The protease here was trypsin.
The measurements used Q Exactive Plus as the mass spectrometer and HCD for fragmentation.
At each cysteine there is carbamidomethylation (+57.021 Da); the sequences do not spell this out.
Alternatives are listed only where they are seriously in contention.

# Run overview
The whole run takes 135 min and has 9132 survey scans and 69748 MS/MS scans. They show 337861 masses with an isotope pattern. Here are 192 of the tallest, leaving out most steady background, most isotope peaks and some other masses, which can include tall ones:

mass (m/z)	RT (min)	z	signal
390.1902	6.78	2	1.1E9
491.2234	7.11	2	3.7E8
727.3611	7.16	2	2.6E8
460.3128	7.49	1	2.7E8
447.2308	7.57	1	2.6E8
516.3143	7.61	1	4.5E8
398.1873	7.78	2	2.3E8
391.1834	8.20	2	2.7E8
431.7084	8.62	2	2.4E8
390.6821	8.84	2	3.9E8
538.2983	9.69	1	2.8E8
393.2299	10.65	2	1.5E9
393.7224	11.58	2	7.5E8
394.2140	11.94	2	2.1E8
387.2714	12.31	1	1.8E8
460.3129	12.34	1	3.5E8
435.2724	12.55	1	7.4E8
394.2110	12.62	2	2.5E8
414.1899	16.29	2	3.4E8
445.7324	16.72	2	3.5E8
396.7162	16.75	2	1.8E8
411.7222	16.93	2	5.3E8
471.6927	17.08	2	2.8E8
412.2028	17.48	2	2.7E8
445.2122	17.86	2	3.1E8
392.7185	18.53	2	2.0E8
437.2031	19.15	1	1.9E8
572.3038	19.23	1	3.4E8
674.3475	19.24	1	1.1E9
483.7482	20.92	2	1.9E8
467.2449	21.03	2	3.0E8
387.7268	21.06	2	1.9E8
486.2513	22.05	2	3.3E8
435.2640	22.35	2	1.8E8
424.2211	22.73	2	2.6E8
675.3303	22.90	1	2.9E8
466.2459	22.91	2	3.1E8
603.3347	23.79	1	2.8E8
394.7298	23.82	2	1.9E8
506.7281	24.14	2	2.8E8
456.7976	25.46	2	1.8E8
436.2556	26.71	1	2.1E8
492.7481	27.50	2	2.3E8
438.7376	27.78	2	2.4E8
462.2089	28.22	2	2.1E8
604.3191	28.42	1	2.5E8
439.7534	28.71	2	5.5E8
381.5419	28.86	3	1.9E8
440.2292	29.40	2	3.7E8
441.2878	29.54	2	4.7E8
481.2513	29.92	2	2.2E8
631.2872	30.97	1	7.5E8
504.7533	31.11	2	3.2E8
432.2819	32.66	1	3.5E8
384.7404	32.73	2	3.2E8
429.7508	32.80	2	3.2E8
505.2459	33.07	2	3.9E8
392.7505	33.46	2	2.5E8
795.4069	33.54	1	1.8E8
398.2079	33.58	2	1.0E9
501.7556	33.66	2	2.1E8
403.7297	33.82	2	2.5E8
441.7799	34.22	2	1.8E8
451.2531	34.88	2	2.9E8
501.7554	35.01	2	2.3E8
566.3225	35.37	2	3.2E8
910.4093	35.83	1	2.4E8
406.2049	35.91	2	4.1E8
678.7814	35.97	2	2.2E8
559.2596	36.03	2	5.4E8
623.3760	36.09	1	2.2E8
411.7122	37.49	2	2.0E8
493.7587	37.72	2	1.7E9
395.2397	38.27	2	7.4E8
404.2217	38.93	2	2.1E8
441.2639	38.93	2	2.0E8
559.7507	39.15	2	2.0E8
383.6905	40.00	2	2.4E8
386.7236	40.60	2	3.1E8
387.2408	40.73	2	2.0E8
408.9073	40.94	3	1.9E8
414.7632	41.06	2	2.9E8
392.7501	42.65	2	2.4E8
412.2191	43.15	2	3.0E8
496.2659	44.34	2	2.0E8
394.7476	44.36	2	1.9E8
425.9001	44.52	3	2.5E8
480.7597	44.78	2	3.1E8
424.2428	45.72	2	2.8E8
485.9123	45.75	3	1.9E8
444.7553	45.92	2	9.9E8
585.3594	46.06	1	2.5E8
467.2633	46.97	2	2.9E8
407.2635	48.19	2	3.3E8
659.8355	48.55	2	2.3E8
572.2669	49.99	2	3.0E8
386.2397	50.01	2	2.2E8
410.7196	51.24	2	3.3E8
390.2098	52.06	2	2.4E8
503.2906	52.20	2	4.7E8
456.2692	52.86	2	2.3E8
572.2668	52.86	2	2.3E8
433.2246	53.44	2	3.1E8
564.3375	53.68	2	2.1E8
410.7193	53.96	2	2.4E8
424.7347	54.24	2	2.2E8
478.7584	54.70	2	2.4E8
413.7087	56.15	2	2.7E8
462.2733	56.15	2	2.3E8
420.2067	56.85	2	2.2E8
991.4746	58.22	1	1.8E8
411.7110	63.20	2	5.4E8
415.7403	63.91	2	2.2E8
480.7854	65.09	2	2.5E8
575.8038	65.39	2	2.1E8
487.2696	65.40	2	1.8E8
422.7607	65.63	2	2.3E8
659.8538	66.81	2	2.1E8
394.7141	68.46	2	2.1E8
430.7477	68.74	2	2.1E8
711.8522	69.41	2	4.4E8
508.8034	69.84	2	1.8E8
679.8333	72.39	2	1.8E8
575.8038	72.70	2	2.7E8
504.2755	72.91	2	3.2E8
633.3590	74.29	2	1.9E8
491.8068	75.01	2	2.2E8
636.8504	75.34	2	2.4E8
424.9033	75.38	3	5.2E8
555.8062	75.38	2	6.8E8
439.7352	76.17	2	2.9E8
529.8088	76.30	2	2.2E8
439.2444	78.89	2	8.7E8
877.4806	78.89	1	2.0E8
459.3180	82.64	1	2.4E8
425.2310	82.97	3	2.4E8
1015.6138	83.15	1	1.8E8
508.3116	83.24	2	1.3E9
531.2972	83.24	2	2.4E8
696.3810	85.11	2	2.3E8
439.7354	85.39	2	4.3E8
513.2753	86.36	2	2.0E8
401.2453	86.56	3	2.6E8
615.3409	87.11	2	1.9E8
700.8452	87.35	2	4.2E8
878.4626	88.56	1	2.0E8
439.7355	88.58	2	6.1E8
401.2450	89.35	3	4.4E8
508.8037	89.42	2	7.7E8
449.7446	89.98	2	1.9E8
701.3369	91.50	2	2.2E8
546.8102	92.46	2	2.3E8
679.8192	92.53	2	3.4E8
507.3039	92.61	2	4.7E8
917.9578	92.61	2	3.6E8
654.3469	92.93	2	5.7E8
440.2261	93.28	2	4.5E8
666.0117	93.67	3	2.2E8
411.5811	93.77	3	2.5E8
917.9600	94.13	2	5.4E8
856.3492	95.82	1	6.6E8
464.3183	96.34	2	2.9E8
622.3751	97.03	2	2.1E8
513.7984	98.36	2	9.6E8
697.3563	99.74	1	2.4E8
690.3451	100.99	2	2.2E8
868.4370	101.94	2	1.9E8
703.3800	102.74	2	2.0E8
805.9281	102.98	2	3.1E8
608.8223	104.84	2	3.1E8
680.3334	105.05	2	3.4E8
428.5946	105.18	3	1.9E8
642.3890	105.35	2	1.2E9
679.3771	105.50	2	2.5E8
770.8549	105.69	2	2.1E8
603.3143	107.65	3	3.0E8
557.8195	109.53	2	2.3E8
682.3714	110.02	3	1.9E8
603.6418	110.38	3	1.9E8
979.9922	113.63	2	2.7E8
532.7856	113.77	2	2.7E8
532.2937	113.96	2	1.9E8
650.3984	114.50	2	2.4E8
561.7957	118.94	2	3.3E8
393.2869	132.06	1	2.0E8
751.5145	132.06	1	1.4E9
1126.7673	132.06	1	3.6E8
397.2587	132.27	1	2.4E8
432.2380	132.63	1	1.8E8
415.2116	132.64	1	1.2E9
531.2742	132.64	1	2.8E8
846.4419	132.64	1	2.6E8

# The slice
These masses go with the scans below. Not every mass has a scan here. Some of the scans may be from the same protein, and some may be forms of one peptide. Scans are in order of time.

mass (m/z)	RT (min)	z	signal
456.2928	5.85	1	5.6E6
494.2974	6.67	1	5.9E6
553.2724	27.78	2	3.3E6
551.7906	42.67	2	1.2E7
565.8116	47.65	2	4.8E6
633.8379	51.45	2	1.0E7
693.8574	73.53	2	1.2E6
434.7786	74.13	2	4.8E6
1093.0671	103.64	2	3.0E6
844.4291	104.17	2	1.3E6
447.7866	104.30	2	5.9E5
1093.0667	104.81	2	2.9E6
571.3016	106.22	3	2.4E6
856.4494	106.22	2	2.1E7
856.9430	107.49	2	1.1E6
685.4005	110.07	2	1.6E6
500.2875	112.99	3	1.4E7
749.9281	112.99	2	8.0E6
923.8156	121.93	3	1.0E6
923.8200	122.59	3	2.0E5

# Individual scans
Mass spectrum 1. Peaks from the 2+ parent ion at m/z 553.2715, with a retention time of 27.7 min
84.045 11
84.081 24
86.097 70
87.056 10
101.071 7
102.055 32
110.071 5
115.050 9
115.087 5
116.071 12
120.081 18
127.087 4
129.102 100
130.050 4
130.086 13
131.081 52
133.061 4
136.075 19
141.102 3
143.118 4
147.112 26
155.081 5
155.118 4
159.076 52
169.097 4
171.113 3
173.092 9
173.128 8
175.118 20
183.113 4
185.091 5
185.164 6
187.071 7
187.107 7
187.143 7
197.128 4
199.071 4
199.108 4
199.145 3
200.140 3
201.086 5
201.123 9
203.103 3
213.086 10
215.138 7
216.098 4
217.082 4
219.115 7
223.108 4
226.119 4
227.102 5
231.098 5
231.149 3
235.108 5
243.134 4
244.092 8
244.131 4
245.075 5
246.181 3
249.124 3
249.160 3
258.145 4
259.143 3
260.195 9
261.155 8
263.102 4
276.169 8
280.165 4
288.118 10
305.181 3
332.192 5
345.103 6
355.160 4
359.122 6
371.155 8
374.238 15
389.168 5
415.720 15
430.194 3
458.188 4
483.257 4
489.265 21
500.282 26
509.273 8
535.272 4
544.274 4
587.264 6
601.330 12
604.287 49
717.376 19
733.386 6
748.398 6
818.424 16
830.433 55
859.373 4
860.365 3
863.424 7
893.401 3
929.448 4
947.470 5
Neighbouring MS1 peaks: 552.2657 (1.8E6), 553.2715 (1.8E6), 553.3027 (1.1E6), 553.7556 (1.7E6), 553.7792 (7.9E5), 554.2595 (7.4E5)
Suggested sequence: SAETLDDNIK
Certainty: 99%
Other candidates: none found
Assigned peaks:
84.045 → immonium E-H2O
84.081 → immonium K-NH3
86.097 → immonium L/I
87.056 → immonium N
102.055 → immonium E
129.102 → y1-H2O
130.086 → y1-NH3
131.081 → a2
147.112 → y1
159.076 → b2
260.195 → y2
288.118 → b3
345.103 → DDN internal
371.155 → b4-H2O
374.238 → y3
389.168 → b4
458.188 → LDDN internal
489.265 → y4
587.264 → y5-NH3
604.287 → y5
717.376 → y6
818.424 → y7
929.448 → y8-H2O
947.470 → y8

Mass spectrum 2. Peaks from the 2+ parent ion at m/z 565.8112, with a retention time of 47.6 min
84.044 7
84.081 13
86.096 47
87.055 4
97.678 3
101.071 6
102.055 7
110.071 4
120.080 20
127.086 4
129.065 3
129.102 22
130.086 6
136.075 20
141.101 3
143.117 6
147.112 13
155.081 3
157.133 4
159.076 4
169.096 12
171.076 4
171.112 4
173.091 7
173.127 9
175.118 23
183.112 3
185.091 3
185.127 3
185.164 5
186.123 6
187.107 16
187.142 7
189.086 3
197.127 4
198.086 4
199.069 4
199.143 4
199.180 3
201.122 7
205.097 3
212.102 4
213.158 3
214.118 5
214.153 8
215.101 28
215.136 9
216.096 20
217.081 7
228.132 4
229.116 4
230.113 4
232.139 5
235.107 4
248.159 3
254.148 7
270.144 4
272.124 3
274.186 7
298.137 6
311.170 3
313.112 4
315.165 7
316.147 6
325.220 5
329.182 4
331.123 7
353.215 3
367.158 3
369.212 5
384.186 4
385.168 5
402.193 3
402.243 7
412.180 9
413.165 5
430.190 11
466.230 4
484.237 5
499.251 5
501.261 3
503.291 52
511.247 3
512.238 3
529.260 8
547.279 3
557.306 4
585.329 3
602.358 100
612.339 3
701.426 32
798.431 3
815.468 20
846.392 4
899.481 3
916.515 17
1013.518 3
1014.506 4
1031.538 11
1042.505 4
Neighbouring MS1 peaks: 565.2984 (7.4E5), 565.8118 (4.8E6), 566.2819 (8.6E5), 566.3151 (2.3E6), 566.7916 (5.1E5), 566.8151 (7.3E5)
Suggested sequence: VDTNVVTQVR
Certainty: 99%
Other candidates: none found
Assigned peaks:
84.044 → immonium Q-NH3
87.055 → immonium N
101.071 → immonium Q
173.127 → VT-CO internal
175.118 → y1
183.112 → VT-H2O internal
186.123 → NV-CO internal
187.107 → a2
189.086 → DT-CO internal
198.086 → TN-H2O internal
199.069 → DT-H2O internal
199.143 → VV internal
201.122 → VT internal
212.102 → TQ-H2O internal
214.118 → NV internal
215.101 → b2
216.096 → TN internal
217.081 → DT internal
228.132 → QV internal
230.113 → TQ internal
274.186 → y2
298.137 → b3-H2O
311.170 → VTQ-H2O internal
313.112 → DTN-H2O internal
315.165 → TNV internal
316.147 → b3
329.182 → VTQ internal
331.123 → DTN internal
402.193 → a4
402.243 → y3
412.180 → b4-H2O
413.165 → b4-NH3
430.190 → b4
501.261 → a5
503.291 → y4
511.247 → b5-H2O
529.260 → b5
585.329 → y5-NH3
602.358 → y5
701.426 → y6
815.468 → y7
899.481 → y8-NH3
916.515 → y8
1014.506 → y9-NH3
1031.538 → y9

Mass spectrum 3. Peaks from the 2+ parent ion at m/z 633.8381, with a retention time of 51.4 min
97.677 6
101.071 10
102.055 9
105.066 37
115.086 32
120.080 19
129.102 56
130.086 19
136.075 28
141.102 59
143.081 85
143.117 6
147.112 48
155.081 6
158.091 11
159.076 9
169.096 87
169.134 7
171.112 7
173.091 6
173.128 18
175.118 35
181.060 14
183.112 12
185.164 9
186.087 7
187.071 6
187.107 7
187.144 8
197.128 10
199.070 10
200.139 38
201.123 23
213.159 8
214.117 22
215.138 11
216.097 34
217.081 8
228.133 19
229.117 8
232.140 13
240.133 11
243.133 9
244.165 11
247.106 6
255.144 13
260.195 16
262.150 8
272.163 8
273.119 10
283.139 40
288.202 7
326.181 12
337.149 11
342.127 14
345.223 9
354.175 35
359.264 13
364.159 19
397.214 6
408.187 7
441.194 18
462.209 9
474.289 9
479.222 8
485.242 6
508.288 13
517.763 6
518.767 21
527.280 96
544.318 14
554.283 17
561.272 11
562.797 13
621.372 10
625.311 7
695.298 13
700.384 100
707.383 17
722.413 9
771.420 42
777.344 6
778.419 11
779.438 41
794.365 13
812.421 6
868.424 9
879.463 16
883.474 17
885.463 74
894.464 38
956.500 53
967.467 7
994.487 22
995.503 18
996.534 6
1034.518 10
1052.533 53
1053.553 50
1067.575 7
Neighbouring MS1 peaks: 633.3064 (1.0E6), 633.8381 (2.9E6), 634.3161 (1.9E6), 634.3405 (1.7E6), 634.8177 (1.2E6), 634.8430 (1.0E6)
Suggested sequence: AKADTKPGQHGR with an M+1 precursor
Certainty: 25%
Other candidates: AAAAPGNGRASAPR (confidence 15%)
Assigned peaks (first sequence):
101.071 → immonium Q
158.091 → y1-NH3
175.118 → y1
183.112 → b2-NH3
200.139 → b2
232.140 → y2
517.763 → b10++
554.283 → y5
779.438 → y7
879.463 → b9-H2O
995.503 → y9
1034.518 → b10

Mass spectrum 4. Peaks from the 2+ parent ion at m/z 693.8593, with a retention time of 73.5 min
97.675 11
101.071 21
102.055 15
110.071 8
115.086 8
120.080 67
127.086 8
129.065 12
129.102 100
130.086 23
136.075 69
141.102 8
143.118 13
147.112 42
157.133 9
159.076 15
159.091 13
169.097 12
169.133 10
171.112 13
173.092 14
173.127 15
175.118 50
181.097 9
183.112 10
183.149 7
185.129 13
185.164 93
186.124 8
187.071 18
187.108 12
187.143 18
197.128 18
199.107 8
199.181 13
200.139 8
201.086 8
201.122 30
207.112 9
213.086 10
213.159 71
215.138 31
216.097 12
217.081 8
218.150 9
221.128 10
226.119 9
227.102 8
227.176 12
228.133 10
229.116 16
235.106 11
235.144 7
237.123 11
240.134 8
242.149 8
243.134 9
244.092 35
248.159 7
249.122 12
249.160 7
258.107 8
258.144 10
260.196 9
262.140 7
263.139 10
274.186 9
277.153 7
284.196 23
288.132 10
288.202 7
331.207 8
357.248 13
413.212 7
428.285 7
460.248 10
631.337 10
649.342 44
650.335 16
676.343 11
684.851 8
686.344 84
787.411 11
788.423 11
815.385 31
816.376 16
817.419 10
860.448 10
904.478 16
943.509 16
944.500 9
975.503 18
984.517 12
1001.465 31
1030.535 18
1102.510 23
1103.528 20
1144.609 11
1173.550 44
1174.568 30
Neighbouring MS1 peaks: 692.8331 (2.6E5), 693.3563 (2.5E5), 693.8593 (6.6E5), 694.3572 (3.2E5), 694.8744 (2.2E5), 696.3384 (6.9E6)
Suggested sequence: VIATWEPEEGVR with an M+1 precursor
Certainty: 90%
Other candidates: none found
Assigned peaks:
102.055 → immonium E
159.091 → immonium W
175.118 → y1
185.164 → a2
213.159 → b2
274.186 → y2
284.196 → b3
331.207 → y3
460.248 → y4
686.344 → y6
815.385 → y7
1001.465 → y8
1102.510 → y9
1173.550 → y10

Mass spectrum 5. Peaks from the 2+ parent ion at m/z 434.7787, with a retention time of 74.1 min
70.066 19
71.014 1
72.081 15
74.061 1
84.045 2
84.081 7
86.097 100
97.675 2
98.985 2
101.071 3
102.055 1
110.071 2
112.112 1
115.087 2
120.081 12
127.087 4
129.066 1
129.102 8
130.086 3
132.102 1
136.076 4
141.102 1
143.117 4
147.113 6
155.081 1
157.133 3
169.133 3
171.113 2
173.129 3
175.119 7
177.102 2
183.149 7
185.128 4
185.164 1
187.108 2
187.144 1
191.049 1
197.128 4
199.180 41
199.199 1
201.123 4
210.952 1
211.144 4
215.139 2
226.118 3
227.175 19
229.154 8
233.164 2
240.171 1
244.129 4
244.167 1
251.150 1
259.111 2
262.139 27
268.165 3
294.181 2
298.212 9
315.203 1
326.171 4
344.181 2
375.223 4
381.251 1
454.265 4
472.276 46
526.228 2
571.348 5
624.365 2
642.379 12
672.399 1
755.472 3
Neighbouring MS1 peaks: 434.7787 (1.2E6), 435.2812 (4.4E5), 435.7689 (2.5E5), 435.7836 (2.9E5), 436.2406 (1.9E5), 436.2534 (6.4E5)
Suggested sequence: LLAVPIDK
Certainty: 99%
Other candidates: none found
Assigned peaks:
70.066 → immonium P
72.081 → immonium V
84.081 → immonium K-NH3
86.097 → immonium L/I
129.102 → y1-H2O
130.086 → y1-NH3
143.117 → AV-CO internal
147.113 → y1
157.133 → LA-CO internal
169.133 → VP-CO internal
171.113 → AV internal
183.149 → PI-CO internal
185.128 → LA internal
197.128 → VP internal
199.180 → a2
211.144 → PI internal
227.175 → b2
244.129 → y2-H2O
262.139 → y2
268.165 → AVP internal
298.212 → b3
326.171 → PID internal
375.223 → y3
381.251 → LAVP internal
454.265 → y4-H2O
472.276 → y4
571.348 → y5
624.365 → y6-H2O
642.379 → y6
755.472 → y7

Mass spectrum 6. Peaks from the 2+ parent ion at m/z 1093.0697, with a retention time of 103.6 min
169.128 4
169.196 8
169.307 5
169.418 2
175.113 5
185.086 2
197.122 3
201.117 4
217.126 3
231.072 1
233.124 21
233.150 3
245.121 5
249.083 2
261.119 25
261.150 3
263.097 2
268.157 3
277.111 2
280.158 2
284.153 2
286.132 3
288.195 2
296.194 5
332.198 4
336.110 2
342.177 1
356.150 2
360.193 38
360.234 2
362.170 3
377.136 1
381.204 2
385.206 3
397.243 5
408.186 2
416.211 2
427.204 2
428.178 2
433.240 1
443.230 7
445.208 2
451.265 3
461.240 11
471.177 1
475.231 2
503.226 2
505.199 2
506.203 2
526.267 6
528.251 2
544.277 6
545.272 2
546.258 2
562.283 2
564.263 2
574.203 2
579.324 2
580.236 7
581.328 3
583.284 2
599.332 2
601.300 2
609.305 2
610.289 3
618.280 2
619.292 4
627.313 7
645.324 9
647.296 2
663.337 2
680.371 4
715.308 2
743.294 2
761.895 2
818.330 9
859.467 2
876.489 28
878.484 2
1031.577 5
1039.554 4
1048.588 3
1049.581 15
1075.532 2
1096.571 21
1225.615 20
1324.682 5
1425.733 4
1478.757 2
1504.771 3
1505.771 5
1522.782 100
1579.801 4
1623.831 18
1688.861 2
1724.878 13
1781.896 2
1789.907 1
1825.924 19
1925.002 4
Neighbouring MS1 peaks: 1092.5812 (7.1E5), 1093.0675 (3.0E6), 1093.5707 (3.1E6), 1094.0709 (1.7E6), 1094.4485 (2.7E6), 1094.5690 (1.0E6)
Suggested sequence: M(ox)LVTTTPTVEGYPVTQYLR
Certainty: 70%
Other candidates: M(ox)IVTTTPTVEGYPVTQYLR (confidence 25%)
Assigned peaks (first sequence):
296.194 → b3-CH4SO
332.198 → a3
360.193 → b3
397.243 → b4-CH4SO
443.230 → b4-H2O
451.265 → y3
461.240 → b4
544.277 → b5-H2O
562.283 → b5
579.324 → y4
645.324 → b6-H2O
647.296 → PTVEGY internal
663.337 → b6
680.371 → y5
761.895 → y13++
859.467 → y7-NH3
876.489 → y7
1039.554 → y8
1096.571 → y9
1225.615 → y10
1324.682 → y11
1425.733 → y12
1504.771 → y13-H2O
1505.771 → y13-H2O M+1
1522.782 → y13
1623.831 → y14
1724.878 → y15
1825.924 → y16
1925.002 → y17

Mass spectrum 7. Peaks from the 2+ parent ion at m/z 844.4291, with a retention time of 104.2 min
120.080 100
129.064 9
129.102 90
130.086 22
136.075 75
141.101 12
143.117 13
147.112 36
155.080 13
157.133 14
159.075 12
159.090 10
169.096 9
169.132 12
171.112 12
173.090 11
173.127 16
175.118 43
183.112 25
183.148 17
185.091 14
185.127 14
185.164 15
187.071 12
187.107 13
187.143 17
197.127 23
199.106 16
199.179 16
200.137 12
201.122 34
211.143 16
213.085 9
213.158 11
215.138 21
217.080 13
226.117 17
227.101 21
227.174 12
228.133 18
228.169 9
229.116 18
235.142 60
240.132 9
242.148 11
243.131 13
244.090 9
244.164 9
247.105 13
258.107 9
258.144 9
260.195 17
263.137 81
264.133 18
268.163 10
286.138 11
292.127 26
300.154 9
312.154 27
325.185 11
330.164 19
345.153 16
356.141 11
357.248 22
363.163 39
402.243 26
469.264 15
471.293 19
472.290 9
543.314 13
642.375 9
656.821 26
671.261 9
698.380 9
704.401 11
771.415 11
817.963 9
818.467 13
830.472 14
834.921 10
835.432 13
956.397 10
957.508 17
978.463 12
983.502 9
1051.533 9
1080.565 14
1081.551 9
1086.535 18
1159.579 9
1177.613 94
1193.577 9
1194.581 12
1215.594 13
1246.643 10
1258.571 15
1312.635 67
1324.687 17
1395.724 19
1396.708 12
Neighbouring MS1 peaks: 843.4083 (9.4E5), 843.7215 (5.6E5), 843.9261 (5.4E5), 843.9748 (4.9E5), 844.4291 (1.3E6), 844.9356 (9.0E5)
Suggested sequence: QYAFPSYTLVDVGAR with an M+1 precursor
Certainty: 99%
Other candidates: none found
Assigned peaks:
120.080 → immonium F
136.075 → immonium Y
175.118 → y1
228.133 → VGA internal
264.133 → a2
292.127 → b2
345.153 → b3-H2O
363.163 → b3
402.243 → y4
830.472 → y8
834.921 → parent-H2O++
1080.565 → y10
1177.613 → y11
1324.687 → y12
1395.724 → y13

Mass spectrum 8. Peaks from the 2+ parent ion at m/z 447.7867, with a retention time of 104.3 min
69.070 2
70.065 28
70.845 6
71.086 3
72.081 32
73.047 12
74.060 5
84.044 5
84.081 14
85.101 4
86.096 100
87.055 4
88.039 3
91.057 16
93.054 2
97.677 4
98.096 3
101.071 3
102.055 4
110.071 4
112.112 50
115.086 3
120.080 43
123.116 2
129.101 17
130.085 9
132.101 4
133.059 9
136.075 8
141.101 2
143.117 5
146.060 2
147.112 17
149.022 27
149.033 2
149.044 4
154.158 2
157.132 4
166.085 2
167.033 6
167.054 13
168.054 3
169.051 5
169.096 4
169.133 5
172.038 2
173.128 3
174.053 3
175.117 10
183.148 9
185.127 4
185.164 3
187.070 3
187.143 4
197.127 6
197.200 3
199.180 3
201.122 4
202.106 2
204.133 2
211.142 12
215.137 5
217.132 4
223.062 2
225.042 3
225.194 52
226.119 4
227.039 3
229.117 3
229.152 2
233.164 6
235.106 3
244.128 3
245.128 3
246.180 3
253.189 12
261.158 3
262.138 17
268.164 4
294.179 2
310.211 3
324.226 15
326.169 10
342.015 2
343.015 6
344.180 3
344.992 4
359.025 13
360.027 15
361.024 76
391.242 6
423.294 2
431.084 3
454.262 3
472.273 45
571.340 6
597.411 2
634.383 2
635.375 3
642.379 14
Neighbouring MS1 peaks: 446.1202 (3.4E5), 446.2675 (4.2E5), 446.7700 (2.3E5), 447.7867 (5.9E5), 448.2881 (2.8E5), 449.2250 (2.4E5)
Against scan 5, this peptide measures about 26.02 Da heavier. Recurring here: that scan's y1, y2, y4, y5 and y6. Shifted by that mass: that scan's b2 to 253.189, b3 to 324.226.
Suggested sequence: (+26)-LLAVPIDK
Certainty: 85%
Other candidates: none found
Assigned peaks:
70.065 → immonium P
72.081 → immonium V
84.081 → immonium K-NH3
86.096 → immonium L/I
88.039 → immonium D
112.112 → a1
129.101 → y1-H2O
130.085 → y1-NH3
147.112 → y1
157.132 → LA-CO internal
169.133 → VP-CO internal
183.148 → PI-CO internal
185.127 → LA internal
197.127 → VP internal
201.122 → ID-CO internal
211.142 → PI internal
225.194 → a2
229.117 → ID internal
244.128 → y2-H2O
253.189 → b2
262.138 → y2
268.164 → AVP internal
310.211 → VPI internal
324.226 → b3
326.169 → PID internal
423.294 → b4
454.262 → y4-H2O
472.273 → y4
571.340 → y5
642.379 → y6

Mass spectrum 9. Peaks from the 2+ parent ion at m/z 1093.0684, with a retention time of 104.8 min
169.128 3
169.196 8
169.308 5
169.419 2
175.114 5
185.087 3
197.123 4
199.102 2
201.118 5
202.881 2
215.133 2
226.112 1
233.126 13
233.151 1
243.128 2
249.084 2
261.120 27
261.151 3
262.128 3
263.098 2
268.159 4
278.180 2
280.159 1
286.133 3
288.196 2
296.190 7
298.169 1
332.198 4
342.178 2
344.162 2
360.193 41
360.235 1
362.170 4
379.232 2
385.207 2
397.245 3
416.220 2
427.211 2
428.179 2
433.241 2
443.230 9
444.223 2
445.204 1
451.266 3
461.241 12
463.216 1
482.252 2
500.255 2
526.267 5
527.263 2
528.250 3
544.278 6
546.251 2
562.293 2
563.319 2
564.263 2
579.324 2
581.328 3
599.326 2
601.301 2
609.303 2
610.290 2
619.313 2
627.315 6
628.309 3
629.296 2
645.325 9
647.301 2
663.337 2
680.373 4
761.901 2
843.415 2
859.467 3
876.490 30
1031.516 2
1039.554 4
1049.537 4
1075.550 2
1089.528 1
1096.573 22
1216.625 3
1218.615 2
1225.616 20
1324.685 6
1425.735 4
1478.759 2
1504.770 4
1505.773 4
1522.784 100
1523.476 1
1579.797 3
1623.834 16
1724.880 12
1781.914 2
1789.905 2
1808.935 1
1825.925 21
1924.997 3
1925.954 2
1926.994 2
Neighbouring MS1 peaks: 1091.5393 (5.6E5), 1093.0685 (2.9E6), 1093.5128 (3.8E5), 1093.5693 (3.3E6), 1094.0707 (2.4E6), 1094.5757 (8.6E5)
Suggested sequence: M(ox)LVTTTPTVEGYPVTQYLR
Certainty: 70%
Other candidates: M(ox)IVTTTPTVEGYPVTQYLR (confidence 25%)
Assigned peaks (first sequence):
233.126 → YP-CO internal
261.120 → YP internal
332.198 → a3
360.193 → b3
397.245 → b4-CH4SO
443.230 → b4-H2O
451.266 → y3
461.241 → b4
544.278 → b5-H2O
562.293 → b5
579.324 → y4
645.325 → b6-H2O
647.301 → PTVEGY internal
663.337 → b6
680.373 → y5
761.901 → y13++
859.467 → y7-NH3
876.490 → y7
1039.554 → y8
1096.573 → y9
1225.616 → y10
1324.685 → y11
1425.735 → y12
1504.770 → y13-H2O
1505.773 → y13-H2O M+1
1522.784 → y13
1623.834 → y14
1724.880 → y15
1825.925 → y16
1924.997 → y17

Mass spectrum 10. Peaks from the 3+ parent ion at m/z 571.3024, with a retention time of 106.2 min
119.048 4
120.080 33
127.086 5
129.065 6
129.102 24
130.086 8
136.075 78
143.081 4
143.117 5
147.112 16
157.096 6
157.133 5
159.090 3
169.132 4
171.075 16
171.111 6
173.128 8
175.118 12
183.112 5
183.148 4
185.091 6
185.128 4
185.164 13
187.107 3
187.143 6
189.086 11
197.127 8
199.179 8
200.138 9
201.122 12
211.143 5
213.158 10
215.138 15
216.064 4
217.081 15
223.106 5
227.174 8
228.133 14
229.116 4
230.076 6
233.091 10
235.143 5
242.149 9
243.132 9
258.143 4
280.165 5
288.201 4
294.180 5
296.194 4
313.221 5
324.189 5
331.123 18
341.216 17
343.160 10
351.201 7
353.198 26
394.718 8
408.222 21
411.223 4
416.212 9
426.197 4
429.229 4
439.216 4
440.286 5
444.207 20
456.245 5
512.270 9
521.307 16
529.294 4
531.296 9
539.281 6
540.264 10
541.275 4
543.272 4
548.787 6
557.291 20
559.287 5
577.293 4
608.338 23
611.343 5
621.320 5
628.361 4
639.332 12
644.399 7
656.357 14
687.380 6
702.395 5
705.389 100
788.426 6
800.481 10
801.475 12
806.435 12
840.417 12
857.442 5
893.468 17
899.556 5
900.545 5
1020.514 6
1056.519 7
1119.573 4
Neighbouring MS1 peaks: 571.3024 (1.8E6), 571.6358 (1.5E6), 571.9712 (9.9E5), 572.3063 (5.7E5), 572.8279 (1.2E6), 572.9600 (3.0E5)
Suggested sequence: TDNLLVYSTPSLGGFK
Certainty: 99%
Other candidates: none found
Assigned peaks:
120.080 → immonium F
129.102 → y1-H2O
130.086 → y1-NH3
136.075 → immonium Y
143.117 → LG-CO internal
147.112 → y1
157.096 → PS-CO internal
171.111 → LG internal
173.128 → SL-CO internal
183.112 → SL-H2O internal
185.091 → PS internal
185.164 → LV-CO internal
189.086 → a2
199.179 → LL-CO internal
200.138 → NL-CO internal
201.122 → SL internal
213.158 → LV internal
217.081 → b2
227.174 → LL internal
228.133 → NL internal
230.076 → DN internal
258.143 → SLG internal
294.180 → y2
331.123 → b3
341.216 → NLL internal
343.160 → DNL internal
351.201 → y3
353.198 → y7++
394.718 → y8-H2O++
408.222 → y4
416.212 → a4
426.197 → b4-H2O
440.286 → NLLV internal
444.207 → b4
456.245 → DNLL internal
521.307 → y5
529.294 → a5
539.281 → b5-H2O
540.264 → b5-NH3
557.291 → b5
559.287 → PSLGGF internal
608.338 → y6
628.361 → a6
639.332 → b6-NH3
656.357 → b6
687.380 → y7-H2O
705.389 → y7
788.426 → y8-H2O
806.435 → y8
893.468 → y9

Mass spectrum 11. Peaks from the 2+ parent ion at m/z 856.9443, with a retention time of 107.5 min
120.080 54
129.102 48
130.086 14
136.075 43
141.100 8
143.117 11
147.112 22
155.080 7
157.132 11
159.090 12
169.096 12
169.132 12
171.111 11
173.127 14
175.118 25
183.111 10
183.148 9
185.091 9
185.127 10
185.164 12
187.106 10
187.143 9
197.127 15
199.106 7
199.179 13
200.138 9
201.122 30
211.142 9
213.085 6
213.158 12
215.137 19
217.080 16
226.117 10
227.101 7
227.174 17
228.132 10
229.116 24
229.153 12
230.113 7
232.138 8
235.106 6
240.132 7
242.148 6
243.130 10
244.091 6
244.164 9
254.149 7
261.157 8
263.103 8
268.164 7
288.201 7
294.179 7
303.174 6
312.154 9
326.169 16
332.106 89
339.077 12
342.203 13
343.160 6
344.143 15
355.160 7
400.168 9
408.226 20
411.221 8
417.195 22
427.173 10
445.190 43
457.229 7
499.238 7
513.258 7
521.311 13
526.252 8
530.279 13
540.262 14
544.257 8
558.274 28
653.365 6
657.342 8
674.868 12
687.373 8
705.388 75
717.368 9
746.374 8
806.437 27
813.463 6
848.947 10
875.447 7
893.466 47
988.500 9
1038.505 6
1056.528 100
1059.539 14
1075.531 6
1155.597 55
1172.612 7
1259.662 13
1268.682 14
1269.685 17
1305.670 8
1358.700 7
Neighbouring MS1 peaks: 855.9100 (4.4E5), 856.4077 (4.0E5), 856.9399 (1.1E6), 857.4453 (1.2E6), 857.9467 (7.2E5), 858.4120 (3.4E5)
Compared with scan 10, this peptide measures about 0.99 Da heavier. The peaks in common include scan 10's b2, y1, y2, y4, y5, y7, y8 and y9. Shifted by that mass: that scan's b3 to 332.106, b4 to 445.190, b5 to 558.274, b6 to 657.342.
Suggested sequence: TDN(deam)LLVYSTPSLGGFK
Certainty: 99%
Other candidates: none found
Assigned peaks:
120.080 → immonium F
129.102 → y1-H2O
130.086 → y1-NH3
136.075 → immonium Y
143.117 → LG-CO internal
147.112 → y1
171.111 → LG internal
173.127 → SL-CO internal
183.111 → SL-H2O internal
185.091 → PS internal
185.164 → LV-CO internal
199.106 → TP internal
199.179 → LL-CO internal
201.122 → SL internal
213.158 → LV internal
217.080 → b2
227.174 → LL internal
228.132 → LGG internal
229.116 → N(deam)L internal
294.179 → y2
332.106 → b3
342.203 → N(deam)LL internal
344.143 → DN(deam)L internal
408.226 → y4
417.195 → a4
445.190 → b4
457.229 → DN(deam)LL internal
521.311 → y5
530.279 → a5
540.262 → b5-H2O
558.274 → b5
657.342 → b6
687.373 → y7-H2O
705.388 → y7
806.437 → y8
893.466 → y9
1056.528 → y10
1155.597 → y11
1268.682 → y12
1269.685 → y12 M+1

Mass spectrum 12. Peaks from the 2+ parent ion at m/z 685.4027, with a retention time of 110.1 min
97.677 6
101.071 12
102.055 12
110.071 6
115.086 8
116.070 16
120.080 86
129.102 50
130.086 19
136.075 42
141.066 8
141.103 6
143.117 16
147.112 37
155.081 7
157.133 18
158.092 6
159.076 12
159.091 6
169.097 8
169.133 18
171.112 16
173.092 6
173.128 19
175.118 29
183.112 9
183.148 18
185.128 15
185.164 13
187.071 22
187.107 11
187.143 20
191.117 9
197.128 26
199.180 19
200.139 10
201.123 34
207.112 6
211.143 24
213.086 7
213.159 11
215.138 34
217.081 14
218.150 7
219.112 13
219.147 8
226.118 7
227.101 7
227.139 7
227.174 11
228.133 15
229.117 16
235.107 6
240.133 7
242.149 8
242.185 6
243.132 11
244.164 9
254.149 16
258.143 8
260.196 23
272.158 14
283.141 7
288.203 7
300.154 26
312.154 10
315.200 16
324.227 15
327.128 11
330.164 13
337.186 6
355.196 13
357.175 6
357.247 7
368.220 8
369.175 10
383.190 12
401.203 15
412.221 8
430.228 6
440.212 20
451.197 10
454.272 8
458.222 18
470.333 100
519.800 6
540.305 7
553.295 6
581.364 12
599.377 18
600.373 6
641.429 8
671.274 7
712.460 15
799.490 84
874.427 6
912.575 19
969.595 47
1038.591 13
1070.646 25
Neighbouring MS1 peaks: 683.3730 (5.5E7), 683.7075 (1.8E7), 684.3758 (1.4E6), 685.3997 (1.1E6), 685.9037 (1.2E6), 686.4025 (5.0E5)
Suggested sequence: ADLTGISIEPLLK
Certainty: 99%
Other candidates: none found
Assigned peaks:
102.055 → immonium E
129.102 → y1-H2O
130.086 → y1-NH3
147.112 → y1
159.076 → a2
187.071 → b2
240.133 → GIS-H2O internal
242.185 → y2-H2O
258.143 → GIS internal
260.196 → y2
272.158 → a3
300.154 → b3
312.154 → DLT-H2O internal
324.227 → PLL internal
330.164 → DLT internal
383.190 → b4-H2O
401.203 → b4
430.228 → a5
440.212 → b5-H2O
458.222 → b5
470.333 → y4
553.295 → b6-H2O
581.364 → y5-H2O
599.377 → y5
712.460 → y6
799.490 → y7
912.575 → y8
969.595 → y9
1070.646 → y10

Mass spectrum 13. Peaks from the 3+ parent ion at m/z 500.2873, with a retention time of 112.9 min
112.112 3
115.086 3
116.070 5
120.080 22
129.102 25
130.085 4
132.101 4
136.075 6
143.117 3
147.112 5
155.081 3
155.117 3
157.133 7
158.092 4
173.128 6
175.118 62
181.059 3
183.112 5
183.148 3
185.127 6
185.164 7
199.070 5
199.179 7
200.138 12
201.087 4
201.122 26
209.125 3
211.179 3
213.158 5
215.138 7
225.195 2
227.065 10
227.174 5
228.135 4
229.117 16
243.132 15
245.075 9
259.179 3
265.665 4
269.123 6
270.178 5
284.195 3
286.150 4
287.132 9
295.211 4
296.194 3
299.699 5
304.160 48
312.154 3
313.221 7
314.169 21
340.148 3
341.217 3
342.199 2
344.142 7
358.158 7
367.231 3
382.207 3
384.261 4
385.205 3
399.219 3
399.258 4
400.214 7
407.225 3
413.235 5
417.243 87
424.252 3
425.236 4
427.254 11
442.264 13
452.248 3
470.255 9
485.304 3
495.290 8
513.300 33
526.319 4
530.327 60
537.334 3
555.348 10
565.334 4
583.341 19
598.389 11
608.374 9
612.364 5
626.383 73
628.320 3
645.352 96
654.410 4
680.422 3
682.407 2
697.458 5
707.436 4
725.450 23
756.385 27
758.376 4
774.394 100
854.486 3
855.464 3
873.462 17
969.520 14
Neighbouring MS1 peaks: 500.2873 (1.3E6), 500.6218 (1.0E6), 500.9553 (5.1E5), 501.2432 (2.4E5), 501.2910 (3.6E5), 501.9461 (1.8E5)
Suggested sequence: AKLEALVEDLIER
Certainty: 98%
Other candidates: none found
Assigned peaks:
157.133 → AL-CO internal
158.092 → y1-NH3
175.118 → y1
183.112 → b2-NH3
185.127 → AL internal
185.164 → LV-CO internal
199.179 → LI-CO internal
200.138 → b2
201.087 → EA internal
201.122 → VE-CO internal
209.125 → y3++
213.158 → LV internal
215.138 → LE-CO internal
227.065 → ED-H2O internal
227.174 → LI internal
229.117 → VE internal
243.132 → LE internal
245.075 → ED internal
265.665 → y4++
284.195 → ALV internal
286.150 → y2-H2O
287.132 → y2-NH3
295.211 → b3-H2O
296.194 → b3-NH3
304.160 → y2
313.221 → b3
314.169 → LEA internal
340.148 → EDL-H2O internal
342.199 → LVE internal
344.142 → VED internal
358.158 → EDL internal
400.214 → y3-NH3
413.235 → EALV internal
417.243 → y3
424.252 → b4-H2O
425.236 → b4-NH3
427.254 → LEAL internal
442.264 → b4
485.304 → a5
495.290 → b5-H2O
513.300 → b5
530.327 → y4
598.389 → a6
608.374 → b6-H2O
626.383 → b6
628.320 → y5-NH3
645.352 → y5
697.458 → a7
707.436 → b7-H2O
725.450 → b7
756.385 → y6-H2O
774.394 → y6
854.486 → b8
873.462 → y7
969.520 → b9

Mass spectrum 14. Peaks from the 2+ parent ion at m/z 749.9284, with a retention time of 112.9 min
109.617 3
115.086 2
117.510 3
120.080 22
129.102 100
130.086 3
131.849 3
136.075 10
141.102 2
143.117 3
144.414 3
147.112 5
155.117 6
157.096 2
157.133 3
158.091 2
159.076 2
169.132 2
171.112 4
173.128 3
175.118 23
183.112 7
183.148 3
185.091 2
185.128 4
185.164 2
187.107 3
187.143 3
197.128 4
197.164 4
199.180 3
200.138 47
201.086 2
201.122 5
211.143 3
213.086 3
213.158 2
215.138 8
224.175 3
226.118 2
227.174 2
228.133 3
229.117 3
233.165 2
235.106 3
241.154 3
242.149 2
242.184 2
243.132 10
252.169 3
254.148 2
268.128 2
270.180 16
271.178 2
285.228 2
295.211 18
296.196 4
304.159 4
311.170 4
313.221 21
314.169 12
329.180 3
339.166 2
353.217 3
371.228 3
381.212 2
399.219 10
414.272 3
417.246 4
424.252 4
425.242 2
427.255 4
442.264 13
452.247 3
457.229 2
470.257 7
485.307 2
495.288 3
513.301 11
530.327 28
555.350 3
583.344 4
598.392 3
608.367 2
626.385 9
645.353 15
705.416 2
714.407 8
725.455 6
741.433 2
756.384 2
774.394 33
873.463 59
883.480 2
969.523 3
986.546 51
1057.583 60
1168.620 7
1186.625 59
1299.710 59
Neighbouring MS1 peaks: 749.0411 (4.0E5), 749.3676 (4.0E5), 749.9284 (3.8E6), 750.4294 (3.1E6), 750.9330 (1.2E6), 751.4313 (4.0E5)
The same neutral mass as scan 13, in a different charge state and at about the same time. Shared peaks include scan 13's b9, y1, y2, y3, y4, y5, y6 and y7.
Suggested sequence: AKLEALVEDLIER
Certainty: 99%
Other candidates: none found
Assigned peaks:
157.133 → AL-CO internal
158.091 → y1-NH3
175.118 → y1
183.112 → b2-NH3
185.128 → AL internal
185.164 → LV-CO internal
199.180 → LI-CO internal
200.138 → b2
201.086 → EA internal
201.122 → VE-CO internal
213.158 → LV internal
215.138 → LE-CO internal
227.174 → LI internal
229.117 → VE internal
242.184 → KL internal
243.132 → LE internal
285.228 → a3
295.211 → b3-H2O
296.196 → b3-NH3
304.159 → y2
313.221 → b3
314.169 → LEA internal
353.217 → KLE-H2O internal
371.228 → KLE internal
414.272 → a4
417.246 → y3
424.252 → b4-H2O
425.242 → b4-NH3
427.255 → LEAL internal
442.264 → b4
457.229 → LVED internal
485.307 → a5
495.288 → b5-H2O
513.301 → b5
530.327 → y4
598.392 → a6
608.367 → b6-H2O
626.385 → b6
645.353 → y5
714.407 → y12++
725.455 → b7
756.384 → y6-H2O
774.394 → y6
873.463 → y7
969.523 → b9
986.546 → y8
1057.583 → y9
1168.620 → y10-H2O
1186.625 → y10
1299.710 → y11

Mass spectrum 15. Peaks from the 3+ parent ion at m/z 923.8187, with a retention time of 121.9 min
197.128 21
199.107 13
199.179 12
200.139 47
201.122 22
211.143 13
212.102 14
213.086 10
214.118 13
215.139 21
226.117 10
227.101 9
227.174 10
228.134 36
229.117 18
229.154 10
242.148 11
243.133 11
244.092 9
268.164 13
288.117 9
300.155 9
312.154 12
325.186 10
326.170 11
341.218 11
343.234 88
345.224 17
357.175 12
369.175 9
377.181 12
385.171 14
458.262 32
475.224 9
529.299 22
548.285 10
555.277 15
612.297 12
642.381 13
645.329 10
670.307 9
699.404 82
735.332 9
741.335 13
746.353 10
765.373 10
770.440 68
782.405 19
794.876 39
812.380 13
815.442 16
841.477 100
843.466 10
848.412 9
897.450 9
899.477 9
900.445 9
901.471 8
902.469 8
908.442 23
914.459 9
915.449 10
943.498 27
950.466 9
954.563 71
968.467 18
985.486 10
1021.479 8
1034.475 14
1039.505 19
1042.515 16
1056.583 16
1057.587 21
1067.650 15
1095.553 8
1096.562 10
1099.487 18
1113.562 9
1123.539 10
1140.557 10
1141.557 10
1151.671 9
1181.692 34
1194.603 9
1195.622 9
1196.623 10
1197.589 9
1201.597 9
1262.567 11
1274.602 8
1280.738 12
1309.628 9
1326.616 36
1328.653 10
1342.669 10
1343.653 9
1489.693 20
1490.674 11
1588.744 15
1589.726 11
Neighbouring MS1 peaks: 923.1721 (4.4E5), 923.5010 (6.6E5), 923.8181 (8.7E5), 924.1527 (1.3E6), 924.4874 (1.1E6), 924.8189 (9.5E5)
Suggested sequence: NLPTGEGLN(deam)AATGEYVNLLAAGIADPVK
Certainty: 90%
Other candidates: none found
Assigned peaks:
197.128 → PV internal
199.107 → PT internal
199.179 → LL-CO internal
200.139 → a2
201.122 → LN(deam)-CO internal
211.143 → LP internal
213.086 → DP internal
214.118 → VN internal
227.174 → LL internal
228.134 → b2
229.117 → LN(deam) internal
229.154 → y2-NH3
242.148 → AGI internal
244.092 → GEG internal
288.117 → TGE internal
300.155 → EGL internal
312.154 → DPV internal
325.186 → b3
341.218 → NLL internal
343.234 → y3
357.175 → GEGL internal
377.181 → YVN internal
385.171 → PTGE internal
458.262 → y4
529.299 → y5
555.277 → PTGEGL internal
612.297 → b6
642.381 → y6
699.404 → y7
765.373 → b8-NH3
770.440 → y8
782.405 → b8
815.442 → y16++
841.477 → y9
950.466 → b10-H2O
954.563 → y10
968.467 → b10
1021.479 → b11-H2O
1039.505 → b11
1067.650 → y11
1123.539 → b12-NH3
1140.557 → b12
1141.557 → b12 M+1
1181.692 → y12
1197.589 → b13
1280.738 → y13
1326.616 → b14
1489.693 → b15
1588.744 → b16

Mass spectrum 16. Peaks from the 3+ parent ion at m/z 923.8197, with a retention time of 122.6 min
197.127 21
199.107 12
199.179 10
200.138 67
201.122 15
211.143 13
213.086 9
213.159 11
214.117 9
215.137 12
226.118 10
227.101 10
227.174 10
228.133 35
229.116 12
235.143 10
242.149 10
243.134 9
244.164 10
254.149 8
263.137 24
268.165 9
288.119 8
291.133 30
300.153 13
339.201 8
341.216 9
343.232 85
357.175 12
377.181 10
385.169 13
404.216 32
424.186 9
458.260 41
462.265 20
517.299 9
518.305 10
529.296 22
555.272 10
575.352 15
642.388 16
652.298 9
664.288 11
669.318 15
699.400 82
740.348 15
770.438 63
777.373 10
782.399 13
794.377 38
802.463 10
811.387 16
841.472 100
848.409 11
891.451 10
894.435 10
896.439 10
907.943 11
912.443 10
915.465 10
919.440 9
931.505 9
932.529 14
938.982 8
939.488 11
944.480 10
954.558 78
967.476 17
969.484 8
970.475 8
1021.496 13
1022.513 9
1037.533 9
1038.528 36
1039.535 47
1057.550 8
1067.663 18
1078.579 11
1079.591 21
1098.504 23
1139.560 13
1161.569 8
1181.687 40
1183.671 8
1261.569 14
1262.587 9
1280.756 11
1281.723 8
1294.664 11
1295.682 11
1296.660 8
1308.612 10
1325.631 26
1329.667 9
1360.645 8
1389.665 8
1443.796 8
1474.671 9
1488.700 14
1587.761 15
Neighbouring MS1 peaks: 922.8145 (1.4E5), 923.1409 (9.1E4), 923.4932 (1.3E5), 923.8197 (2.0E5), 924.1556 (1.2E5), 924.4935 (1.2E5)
Suggested sequence: NLPTGEGLNAATGEYVNLLAAGIADPVK with an M+1 precursor
Certainty: 99%
Other candidates: none found
Assigned peaks:
197.127 → PV internal
199.107 → PT internal
199.179 → LL-CO internal
200.138 → a2
211.143 → LP internal
213.086 → DP internal
214.117 → VN internal
227.174 → LL internal
228.133 → b2
235.143 → YV-CO internal
242.149 → AGI internal
263.137 → YV internal
288.119 → TGE internal
300.153 → EGL internal
341.216 → NLL internal
343.232 → y3
357.175 → GEGL internal
377.181 → YVN internal
385.169 → PTGE internal
458.260 → y4
529.296 → y5
555.272 → PTGEGL internal
642.388 → y6
652.298 → b7-NH3
669.318 → b7
699.400 → y7
770.438 → y8
782.399 → b8
841.472 → y9
896.439 → b9
939.488 → a10
954.558 → y10
967.476 → b10
1021.496 → b11-NH3
1038.528 → b11
1039.535 → b11 M+1
1139.560 → b12
1181.687 → y12
1280.756 → y13
1308.612 → b14-NH3
1325.631 → b14
1443.796 → y14
1488.700 → b15
1587.761 → b16

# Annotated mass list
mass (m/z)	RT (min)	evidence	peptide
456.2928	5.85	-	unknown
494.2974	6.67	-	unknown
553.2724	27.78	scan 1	SAETLDDNIK
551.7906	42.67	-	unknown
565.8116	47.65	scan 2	VDTNVVTQVR
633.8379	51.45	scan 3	AKADTKPGQHGR with an M+1 precursor (only a guess)
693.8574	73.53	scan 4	VIATWEPEEGVR with an M+1 precursor
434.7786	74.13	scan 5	LLAVPIDK
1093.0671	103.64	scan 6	M(ox)LVTTTPTVEGYPVTQYLR (I or L uncertain)
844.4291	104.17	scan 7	QYAFPSYTLVDVGAR with an M+1 precursor
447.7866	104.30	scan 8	(+26)-LLAVPIDK
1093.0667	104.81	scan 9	M(ox)LVTTTPTVEGYPVTQYLR (I or L uncertain)
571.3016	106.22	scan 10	TDNLLVYSTPSLGGFK
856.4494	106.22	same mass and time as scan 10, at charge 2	TDNLLVYSTPSLGGFK
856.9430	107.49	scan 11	TDN(deam)LLVYSTPSLGGFK
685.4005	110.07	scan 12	ADLTGISIEPLLK
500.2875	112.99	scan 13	AKLEALVEDLIER
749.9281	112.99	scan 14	AKLEALVEDLIER
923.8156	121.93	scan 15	NLPTGEGLN(deam)AATGEYVNLLAAGIADPVK
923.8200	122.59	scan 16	NLPTGEGLNAATGEYVNLLAAGIADPVK with an M+1 precursor